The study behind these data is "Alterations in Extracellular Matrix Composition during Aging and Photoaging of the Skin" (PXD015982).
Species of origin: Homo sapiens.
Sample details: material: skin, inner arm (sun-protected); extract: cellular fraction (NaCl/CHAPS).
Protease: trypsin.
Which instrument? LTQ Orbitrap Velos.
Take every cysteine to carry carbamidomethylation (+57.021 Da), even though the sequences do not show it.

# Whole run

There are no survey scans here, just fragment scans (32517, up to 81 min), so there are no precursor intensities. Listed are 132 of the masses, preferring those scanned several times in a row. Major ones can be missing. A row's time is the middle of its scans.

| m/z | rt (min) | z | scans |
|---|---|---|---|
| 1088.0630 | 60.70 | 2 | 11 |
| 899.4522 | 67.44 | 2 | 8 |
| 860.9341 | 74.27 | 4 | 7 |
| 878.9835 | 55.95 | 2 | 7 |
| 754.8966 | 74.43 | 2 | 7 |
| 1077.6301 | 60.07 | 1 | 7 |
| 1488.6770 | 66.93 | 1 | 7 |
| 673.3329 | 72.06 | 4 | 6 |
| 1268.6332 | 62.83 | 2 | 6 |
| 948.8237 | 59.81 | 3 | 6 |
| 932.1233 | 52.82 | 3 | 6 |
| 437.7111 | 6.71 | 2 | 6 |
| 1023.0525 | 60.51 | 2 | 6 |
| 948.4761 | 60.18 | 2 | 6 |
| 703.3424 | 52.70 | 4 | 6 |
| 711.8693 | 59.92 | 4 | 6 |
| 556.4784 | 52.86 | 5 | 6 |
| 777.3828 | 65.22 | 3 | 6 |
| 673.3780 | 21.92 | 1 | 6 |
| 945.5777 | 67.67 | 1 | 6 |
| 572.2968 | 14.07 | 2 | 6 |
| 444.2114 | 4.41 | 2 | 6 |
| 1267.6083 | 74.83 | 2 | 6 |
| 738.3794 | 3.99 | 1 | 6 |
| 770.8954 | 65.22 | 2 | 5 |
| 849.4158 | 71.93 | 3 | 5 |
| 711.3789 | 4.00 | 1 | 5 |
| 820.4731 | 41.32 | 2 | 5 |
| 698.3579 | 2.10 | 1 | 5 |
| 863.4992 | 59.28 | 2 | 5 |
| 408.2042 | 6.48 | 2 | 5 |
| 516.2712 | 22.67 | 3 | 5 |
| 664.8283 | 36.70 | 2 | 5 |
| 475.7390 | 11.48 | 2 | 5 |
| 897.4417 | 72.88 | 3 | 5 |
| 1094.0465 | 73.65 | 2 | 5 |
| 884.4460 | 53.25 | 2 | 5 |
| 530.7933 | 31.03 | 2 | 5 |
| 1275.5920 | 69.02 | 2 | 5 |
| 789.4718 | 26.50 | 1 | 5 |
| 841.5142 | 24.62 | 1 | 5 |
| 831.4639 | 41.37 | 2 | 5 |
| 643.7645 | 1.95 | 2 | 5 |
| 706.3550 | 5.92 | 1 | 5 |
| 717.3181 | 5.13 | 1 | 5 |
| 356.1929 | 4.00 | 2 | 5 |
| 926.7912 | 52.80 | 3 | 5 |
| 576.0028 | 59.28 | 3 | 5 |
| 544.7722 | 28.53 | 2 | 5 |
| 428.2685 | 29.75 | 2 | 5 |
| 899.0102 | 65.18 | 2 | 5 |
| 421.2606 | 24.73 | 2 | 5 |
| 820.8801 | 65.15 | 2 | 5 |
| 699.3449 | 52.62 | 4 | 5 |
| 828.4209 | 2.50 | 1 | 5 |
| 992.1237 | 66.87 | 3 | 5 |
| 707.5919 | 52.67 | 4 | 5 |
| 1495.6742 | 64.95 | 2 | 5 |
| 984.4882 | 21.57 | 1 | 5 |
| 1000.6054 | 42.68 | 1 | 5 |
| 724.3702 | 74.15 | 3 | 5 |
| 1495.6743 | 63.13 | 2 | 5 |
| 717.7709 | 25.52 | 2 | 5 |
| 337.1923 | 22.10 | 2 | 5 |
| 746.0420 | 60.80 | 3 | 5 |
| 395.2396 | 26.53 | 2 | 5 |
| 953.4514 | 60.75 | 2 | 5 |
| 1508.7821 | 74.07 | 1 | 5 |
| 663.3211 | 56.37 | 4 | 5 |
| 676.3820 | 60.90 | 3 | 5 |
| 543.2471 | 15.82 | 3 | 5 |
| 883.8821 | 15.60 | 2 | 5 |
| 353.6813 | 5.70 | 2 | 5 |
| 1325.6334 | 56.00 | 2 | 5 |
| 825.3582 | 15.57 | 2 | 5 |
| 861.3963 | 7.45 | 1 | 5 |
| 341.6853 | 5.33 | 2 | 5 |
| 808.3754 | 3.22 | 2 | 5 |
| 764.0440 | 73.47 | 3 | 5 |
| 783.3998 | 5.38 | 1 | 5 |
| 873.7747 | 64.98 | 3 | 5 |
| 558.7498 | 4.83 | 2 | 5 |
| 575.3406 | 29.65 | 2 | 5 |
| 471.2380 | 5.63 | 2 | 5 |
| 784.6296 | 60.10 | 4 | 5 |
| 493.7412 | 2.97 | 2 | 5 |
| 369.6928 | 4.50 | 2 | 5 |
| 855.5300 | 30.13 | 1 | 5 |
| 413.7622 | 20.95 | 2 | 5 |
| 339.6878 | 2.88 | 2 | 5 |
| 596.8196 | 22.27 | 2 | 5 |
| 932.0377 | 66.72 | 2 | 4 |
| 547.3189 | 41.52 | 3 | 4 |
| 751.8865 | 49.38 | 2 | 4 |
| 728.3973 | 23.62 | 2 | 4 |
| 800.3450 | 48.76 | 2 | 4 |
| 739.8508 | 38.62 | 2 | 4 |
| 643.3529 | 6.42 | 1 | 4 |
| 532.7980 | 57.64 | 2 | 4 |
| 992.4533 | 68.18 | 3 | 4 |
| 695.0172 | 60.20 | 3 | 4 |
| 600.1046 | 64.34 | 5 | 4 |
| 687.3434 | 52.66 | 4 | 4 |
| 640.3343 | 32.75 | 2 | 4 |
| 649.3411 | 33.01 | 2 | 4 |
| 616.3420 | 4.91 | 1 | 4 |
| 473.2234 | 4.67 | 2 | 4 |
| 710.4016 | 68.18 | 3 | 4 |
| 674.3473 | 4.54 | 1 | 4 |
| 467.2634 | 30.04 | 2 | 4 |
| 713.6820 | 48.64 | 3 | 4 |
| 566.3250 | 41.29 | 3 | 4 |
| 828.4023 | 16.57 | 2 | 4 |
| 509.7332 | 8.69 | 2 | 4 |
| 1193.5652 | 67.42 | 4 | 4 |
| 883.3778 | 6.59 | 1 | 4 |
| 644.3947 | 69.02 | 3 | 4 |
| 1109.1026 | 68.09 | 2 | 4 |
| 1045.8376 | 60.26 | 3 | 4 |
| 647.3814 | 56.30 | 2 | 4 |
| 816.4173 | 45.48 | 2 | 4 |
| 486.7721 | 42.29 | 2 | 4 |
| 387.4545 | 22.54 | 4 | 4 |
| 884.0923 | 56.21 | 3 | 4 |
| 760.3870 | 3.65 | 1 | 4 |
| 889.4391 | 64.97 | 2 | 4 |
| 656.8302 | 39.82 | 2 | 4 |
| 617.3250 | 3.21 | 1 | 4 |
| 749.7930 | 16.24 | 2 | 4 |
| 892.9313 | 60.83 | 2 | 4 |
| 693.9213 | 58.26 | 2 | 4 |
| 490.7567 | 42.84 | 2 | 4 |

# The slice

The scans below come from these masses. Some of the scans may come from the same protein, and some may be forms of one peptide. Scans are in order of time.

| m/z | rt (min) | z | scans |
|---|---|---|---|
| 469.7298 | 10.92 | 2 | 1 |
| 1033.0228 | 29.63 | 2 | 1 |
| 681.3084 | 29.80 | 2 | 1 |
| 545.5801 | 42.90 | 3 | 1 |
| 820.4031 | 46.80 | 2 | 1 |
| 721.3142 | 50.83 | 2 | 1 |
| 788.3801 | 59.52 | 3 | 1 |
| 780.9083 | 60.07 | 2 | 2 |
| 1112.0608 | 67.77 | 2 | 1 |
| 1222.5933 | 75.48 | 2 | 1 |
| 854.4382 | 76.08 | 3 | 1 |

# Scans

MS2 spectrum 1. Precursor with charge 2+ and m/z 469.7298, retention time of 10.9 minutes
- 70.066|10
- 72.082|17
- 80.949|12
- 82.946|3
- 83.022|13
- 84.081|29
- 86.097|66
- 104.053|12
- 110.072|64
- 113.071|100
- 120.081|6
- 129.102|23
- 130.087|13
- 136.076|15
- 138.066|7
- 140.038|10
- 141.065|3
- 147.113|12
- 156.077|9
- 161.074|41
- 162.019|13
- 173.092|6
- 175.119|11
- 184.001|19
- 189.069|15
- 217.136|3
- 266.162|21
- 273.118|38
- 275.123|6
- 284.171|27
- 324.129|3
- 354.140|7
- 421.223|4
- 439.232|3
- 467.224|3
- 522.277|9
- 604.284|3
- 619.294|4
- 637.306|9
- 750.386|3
Proposed sequence: GMLDTHHK (0.99)
Source protein: Eukaryotic translation initiation factor 5 (EIF5, P55010)
Fragment annotation: 147.113 [y_1], 284.171 [y_2], 421.223 [y_3], 522.277 [y_4], 637.306 [y_5], 750.386 [y_6], 189.069 [b_2], 129.102 [y_1-H2O], 130.087 [y_1-NH3], 266.162 [y_2-H2O], 619.294 [y_5-H2O], 161.074 [a_2], 275.123 [internal-HH], 354.140 [internal-DTH], 467.224 [internal-LDTH], 84.081 [Imm-K-NH3], 86.097 [Imm-L/I], 104.053 [Imm-M], 110.072 [Imm-H]

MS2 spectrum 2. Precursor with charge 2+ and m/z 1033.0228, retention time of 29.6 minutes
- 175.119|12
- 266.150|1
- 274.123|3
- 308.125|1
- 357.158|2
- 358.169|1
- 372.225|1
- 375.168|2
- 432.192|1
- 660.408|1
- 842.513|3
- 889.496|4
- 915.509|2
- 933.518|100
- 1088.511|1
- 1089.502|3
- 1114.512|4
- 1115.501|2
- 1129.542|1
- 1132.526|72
Proposed sequence: no reliable match

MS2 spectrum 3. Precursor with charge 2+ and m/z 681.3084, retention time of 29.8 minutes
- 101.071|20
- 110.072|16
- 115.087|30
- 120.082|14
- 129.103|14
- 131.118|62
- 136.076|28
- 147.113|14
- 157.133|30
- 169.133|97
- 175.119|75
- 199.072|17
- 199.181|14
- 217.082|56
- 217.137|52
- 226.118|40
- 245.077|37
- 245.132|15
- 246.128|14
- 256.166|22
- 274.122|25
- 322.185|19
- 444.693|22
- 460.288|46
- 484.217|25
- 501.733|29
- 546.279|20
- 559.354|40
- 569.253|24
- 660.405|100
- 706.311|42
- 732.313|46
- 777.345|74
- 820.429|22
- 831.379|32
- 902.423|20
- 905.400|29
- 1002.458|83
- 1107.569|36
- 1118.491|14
Proposed sequence: LMDPQACSHFR (0.99)
Source protein: Chymase (CMA1, P23946)
Fragment annotation: 175.119 [y_1], 322.185 [y_2], 546.279 [y_4], 706.311 [y_5], 777.345 [y_6], 905.400 [y_7], 1002.458 [y_8], 501.733 [y_8^2], 245.132 [b_2], 444.693 [y_7-NH3^2], 217.137 [a_2], 101.071 [Imm-Q], 110.072 [Imm-H], 120.082 [Imm-F]

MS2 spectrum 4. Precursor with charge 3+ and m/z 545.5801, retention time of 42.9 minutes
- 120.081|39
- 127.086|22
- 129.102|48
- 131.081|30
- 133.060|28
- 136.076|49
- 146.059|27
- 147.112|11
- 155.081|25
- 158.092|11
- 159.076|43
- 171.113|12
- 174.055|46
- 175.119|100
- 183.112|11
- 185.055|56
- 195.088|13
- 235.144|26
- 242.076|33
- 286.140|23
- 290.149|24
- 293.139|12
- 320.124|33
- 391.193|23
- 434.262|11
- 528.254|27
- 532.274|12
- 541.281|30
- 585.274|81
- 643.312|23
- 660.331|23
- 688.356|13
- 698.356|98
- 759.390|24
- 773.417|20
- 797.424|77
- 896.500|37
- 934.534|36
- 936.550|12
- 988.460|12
Proposed sequence: no confident match
Part of the spectrum fits: LGDVYVNDAFGTAHR (3+), giving 171.113 [b_2], 175.119 [y_1], 286.140 [b_3], 541.281 [y_5], 688.356 [y_6], 759.390 [y_7], 988.460 [y_9]

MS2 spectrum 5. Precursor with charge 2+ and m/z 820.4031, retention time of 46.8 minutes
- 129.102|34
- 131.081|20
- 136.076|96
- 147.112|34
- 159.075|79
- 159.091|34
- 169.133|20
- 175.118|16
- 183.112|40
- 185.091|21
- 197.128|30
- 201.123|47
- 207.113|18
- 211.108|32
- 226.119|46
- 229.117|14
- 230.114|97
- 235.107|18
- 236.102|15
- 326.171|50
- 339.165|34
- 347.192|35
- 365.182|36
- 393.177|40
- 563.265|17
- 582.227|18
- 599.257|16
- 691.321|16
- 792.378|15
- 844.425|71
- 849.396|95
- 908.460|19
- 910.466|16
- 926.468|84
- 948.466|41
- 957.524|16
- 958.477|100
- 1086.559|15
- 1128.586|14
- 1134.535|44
Proposed sequence: SAAYLWVGTGASEAEK (0.99)
Source protein: Gelsolin (GSN, P06396)
Fragment annotation: 147.112 [y_1], 347.192 [y_3], 563.265 [y_5], 691.321 [y_7], 792.378 [y_8], 849.396 [y_9], 948.466 [y_10], 1134.535 [y_11], 159.075 [b_2], 230.114 [b_3], 393.177 [b_4], 129.102 [y_1-H2O], 131.081 [a_2], 365.182 [a_4], 207.113 [internal-AY-CO], 235.107 [internal-AY], 136.076 [Imm-Y], 159.091 [Imm-W]

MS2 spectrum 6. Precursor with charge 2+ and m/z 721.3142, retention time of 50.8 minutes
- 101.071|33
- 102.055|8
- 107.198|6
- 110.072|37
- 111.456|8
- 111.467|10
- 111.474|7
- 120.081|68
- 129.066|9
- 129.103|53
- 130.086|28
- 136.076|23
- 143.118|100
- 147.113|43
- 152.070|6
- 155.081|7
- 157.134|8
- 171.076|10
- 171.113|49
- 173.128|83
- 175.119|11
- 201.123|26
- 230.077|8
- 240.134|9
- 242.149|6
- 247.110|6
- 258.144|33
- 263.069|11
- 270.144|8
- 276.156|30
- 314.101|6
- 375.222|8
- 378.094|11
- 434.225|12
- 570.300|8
Proposed sequence: none found

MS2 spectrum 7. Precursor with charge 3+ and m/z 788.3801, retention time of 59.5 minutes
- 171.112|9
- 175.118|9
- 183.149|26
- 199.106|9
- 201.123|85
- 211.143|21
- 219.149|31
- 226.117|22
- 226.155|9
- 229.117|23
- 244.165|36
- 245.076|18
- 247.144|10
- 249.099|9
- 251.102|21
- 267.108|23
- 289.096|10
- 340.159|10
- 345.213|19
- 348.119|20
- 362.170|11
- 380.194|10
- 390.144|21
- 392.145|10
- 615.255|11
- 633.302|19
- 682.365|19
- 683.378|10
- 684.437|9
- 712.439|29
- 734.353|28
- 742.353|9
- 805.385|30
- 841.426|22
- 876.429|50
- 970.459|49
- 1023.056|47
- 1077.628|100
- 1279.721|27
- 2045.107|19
Proposed sequence: DLNTFLHEPFSSVAATCQTPK (0.90)
Source protein: Ribonuclease 7 (RNASE7, Q9H1E1)
Fragment annotation: 244.165 [y_2], 345.213 [y_3], 633.302 [y_5], 734.353 [y_6], 805.385 [y_7], 876.429 [y_8], 229.117 [b_2], 841.426 [b_7], 970.459 [b_8], 226.155 [y_2-H2O], 201.123 [a_2], 380.194 [internal-LHE], 390.144 [internal-TCQ]

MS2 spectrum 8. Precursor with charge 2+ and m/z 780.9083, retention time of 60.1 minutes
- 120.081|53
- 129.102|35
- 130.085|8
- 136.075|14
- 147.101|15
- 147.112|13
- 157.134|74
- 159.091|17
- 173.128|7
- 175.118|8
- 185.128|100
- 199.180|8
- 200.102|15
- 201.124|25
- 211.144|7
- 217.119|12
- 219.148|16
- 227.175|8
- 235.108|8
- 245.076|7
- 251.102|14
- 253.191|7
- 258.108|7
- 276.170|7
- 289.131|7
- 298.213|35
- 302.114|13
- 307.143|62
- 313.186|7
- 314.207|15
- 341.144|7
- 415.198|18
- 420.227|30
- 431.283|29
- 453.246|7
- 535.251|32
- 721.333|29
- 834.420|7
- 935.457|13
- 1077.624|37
Proposed sequence: ALLAQETLWDLCK (0.99)
Source protein: Protein FAM180B (FAM180B, Q6P0A1)
Fragment annotation: 147.112 [y_1], 307.143 [y_2], 420.227 [y_3], 535.251 [y_4], 721.333 [y_5], 834.420 [y_6], 935.457 [y_7], 185.128 [b_2], 298.213 [b_3], 129.102 [y_1-H2O], 130.085 [y_1-NH3], 289.131 [y_2-H2O], 157.134 [a_2], 199.180 [internal-LL-CO], 200.102 [internal-AQ], 227.175 [internal-LL], 258.108 [internal-QE], 302.114 [internal-WD], 313.186 [internal-LAQ], 415.198 [internal-LWD], 159.091 [Imm-W]

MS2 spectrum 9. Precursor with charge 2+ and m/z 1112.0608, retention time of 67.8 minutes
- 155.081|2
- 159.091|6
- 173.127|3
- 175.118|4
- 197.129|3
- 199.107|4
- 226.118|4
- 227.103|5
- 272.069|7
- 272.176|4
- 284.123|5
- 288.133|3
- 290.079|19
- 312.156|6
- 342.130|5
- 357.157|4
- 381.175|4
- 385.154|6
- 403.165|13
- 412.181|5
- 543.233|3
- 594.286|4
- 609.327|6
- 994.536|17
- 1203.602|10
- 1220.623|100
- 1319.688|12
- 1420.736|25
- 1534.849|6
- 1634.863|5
Proposed sequence: ECIWTITVPEGQTVSLSFR (0.99)
Source protein: Procollagen C-endopeptidase enhancer 1 (PCOLCE, Q15113)
Fragment annotation: 175.118 [y_1], 609.327 [y_5], 994.536 [y_9], 1220.623 [y_11], 1319.688 [y_12], 1420.736 [y_13], 1634.863 [y_15], 290.079 [b_2], 403.165 [b_3], 1203.602 [y_11-NH3], 272.069 [b_2-H2O], 385.154 [b_3-H2O], 197.129 [internal-VP], 199.107 [internal-PE-CO], 227.103 [internal-PE], 284.123 [internal-PEG], 288.133 [internal-WT], 412.181 [internal-PEGQ], 159.091 [Imm-W]

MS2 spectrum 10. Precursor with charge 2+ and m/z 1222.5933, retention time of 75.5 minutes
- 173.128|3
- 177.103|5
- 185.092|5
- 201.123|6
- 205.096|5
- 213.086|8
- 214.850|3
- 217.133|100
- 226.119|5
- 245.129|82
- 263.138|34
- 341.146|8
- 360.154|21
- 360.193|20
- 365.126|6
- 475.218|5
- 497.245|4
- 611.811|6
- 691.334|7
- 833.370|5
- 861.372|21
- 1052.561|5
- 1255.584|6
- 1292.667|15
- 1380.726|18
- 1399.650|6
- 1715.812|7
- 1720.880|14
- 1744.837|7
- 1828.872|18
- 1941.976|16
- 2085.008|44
Proposed sequence: GFCPQDRPPSLGSWASILDPFP (0.90)
Source protein: Protein FAM180B (FAM180B, Q6P0A1)
Fragment annotation: 263.138 [y_2], 360.193 [y_3], 475.218 [y_4], 205.096 [b_2], 365.126 [b_3], 861.372 [b_7], 1255.584 [b_11], 1399.650 [b_13], 2085.008 [b_19], 245.129 [y_2-H2O], 177.103 [a_2], 833.370 [a_7], 341.146 [internal-PQD], 360.154 [internal-DPF], 497.245 [internal-PQDR]

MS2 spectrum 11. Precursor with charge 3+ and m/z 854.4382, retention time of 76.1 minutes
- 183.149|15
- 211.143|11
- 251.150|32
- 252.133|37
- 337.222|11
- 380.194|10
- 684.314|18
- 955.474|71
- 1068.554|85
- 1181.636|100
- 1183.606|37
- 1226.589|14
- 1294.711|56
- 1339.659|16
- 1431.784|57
Proposed sequence: GPPLSTWDFEHLLLTGLSCVYR (0.90)
Source protein: Protein FAM180B (FAM180B, Q6P0A1)
Fragment annotation: 684.314 [y_5], 955.474 [y_8], 1068.554 [y_9], 1181.636 [y_10], 1294.711 [y_11], 1431.784 [y_12], 252.133 [b_3], 183.149 [internal-PL-CO], 211.143 [internal-PL], 251.150 [internal-HL], 380.194 [internal-EHL]

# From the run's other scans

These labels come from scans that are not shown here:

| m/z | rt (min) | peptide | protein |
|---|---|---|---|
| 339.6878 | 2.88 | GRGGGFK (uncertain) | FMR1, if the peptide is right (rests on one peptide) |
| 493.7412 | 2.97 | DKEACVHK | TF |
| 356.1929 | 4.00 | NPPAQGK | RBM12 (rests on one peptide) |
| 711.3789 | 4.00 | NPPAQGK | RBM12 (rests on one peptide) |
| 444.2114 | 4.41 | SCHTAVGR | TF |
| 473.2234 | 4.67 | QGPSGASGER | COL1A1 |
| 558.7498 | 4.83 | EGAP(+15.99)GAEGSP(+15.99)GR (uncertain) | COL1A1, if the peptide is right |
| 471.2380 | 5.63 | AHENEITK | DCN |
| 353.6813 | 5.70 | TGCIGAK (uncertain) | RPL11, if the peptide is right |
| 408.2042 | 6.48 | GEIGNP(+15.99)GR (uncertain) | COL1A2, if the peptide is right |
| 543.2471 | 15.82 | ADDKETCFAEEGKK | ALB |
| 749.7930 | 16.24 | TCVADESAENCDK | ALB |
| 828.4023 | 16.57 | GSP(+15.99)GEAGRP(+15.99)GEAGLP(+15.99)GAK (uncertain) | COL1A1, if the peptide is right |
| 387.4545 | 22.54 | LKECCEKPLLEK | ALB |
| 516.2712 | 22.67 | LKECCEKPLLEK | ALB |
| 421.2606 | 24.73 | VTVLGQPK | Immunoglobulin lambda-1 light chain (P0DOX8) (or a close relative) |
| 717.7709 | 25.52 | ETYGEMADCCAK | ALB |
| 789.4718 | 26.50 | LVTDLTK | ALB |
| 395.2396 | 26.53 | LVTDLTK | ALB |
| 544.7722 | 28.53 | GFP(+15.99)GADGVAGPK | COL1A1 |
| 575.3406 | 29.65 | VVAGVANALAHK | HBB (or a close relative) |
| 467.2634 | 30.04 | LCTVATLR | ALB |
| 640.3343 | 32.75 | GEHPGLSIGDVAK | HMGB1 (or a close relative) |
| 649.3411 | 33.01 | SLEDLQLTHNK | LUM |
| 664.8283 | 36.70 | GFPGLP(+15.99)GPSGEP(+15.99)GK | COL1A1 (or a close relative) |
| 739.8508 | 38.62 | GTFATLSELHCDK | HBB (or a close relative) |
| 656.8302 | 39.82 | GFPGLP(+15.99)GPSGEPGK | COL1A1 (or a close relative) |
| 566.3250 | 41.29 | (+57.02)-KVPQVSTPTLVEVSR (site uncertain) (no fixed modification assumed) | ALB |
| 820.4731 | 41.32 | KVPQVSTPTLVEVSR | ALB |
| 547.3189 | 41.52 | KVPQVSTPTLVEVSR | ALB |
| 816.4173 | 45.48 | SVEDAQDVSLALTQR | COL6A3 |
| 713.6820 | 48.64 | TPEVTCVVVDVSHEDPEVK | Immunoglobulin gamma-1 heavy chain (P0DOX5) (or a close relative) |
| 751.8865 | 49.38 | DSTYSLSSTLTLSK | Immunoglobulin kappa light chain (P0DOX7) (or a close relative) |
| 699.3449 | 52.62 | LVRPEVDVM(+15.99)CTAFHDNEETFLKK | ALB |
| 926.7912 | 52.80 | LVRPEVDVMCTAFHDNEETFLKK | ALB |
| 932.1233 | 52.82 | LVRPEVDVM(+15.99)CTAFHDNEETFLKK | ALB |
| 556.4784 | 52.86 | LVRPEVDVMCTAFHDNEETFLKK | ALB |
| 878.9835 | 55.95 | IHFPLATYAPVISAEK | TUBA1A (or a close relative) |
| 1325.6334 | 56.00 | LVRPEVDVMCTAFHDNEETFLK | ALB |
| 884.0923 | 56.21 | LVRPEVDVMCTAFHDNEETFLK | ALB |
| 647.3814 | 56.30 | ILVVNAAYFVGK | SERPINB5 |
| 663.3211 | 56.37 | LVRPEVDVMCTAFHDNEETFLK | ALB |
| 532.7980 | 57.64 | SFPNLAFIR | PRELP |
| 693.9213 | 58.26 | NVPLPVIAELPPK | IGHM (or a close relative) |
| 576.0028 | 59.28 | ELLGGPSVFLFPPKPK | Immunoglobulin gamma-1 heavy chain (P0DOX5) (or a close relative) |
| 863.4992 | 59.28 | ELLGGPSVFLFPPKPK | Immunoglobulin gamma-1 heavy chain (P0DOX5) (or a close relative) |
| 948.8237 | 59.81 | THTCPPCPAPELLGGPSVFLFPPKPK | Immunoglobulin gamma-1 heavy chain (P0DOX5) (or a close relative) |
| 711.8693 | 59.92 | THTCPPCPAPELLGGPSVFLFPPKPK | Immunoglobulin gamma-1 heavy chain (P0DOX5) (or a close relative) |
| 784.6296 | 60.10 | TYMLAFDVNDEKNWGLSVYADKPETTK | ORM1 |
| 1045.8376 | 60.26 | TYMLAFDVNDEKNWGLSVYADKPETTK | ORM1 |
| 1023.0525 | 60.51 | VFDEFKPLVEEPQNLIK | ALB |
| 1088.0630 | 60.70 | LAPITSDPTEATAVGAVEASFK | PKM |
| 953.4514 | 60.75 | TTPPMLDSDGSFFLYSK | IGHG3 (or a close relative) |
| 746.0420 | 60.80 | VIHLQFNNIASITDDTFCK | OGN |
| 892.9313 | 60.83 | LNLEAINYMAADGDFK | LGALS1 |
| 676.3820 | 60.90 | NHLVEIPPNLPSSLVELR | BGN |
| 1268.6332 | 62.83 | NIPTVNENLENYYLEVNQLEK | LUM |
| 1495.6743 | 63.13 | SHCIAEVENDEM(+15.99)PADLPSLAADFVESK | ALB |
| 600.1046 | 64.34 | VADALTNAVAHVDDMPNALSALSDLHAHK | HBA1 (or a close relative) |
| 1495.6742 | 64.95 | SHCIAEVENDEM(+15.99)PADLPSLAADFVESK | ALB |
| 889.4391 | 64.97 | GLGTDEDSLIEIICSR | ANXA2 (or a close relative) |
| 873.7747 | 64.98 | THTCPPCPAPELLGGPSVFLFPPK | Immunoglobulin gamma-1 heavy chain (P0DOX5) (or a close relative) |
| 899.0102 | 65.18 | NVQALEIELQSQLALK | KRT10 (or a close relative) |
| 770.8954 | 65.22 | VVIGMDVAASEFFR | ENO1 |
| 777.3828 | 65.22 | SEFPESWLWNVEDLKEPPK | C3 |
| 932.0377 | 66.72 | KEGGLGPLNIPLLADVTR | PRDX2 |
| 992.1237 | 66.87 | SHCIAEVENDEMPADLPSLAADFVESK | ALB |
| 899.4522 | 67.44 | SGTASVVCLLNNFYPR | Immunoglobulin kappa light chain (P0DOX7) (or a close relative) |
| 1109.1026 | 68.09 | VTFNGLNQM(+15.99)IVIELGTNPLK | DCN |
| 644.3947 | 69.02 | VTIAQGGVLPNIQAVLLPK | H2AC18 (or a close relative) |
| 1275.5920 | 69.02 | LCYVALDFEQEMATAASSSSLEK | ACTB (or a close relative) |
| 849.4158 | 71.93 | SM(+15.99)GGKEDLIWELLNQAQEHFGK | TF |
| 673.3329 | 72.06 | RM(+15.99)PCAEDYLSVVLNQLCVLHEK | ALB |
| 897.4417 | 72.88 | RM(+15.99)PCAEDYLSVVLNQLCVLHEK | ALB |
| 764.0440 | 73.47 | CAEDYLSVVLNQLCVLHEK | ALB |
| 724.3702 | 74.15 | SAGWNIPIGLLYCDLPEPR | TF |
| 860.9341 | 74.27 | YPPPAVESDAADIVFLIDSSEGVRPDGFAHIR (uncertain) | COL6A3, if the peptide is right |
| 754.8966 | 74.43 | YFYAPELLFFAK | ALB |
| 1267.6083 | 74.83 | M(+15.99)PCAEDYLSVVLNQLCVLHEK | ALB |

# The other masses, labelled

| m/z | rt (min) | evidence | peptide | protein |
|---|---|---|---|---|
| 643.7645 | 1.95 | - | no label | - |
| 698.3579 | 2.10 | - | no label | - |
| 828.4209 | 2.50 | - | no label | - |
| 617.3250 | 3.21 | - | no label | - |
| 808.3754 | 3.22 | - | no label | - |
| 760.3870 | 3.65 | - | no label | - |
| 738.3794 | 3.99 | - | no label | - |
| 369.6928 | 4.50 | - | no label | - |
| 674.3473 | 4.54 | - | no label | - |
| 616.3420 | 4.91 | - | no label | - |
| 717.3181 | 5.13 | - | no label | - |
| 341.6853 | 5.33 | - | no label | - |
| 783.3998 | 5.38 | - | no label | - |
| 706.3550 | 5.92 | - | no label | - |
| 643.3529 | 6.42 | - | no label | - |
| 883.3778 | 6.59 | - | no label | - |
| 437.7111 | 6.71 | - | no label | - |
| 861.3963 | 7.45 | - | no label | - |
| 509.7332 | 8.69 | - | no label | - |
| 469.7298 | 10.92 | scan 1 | GMLDTHHK | EIF5 |
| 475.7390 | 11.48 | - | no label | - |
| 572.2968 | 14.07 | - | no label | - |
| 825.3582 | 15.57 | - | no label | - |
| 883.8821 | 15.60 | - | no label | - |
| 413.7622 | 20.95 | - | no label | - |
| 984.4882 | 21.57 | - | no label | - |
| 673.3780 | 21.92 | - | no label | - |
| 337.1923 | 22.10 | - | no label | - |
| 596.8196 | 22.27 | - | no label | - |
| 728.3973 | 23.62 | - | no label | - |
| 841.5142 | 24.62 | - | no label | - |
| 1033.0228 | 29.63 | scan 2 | no label | - |
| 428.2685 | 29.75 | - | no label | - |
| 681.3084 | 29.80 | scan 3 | LMDPQACSHFR | CMA1 |
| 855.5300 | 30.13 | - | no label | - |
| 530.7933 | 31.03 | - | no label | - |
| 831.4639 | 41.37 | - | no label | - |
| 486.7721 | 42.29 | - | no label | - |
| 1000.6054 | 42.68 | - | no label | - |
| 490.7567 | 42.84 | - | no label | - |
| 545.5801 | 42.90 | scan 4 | no label | - |
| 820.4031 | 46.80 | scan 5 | SAAYLWVGTGASEAEK | GSN |
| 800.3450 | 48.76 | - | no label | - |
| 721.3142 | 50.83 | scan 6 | no label | - |
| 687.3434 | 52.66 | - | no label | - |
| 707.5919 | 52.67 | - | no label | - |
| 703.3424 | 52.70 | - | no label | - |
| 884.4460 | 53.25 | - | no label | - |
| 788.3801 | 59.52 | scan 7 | DLNTFLHEPFSSVAATCQTPK | RNASE7 |
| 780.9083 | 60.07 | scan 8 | ALLAQETLWDLCK | FAM180B |
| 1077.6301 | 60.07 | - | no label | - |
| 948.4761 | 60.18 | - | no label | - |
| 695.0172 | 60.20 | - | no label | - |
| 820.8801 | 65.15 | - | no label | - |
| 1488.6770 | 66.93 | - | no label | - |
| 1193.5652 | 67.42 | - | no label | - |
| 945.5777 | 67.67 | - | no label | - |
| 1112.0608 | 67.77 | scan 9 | ECIWTITVPEGQTVSLSFR | PCOLCE |
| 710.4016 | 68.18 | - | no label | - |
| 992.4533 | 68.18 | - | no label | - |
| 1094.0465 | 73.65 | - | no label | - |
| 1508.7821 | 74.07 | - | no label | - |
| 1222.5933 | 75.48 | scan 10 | GFCPQDRPPSLGSWASILDPFP | FAM180B |
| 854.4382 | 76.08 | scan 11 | GPPLSTWDFEHLLLTGLSCVYR | FAM180B |

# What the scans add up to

- Scans 8, 10 and 11: 3 peptides of Protein FAM180B (FAM180B, Q6P0A1). These scans cover residues 110-131 and 149-183 of its 183 residues.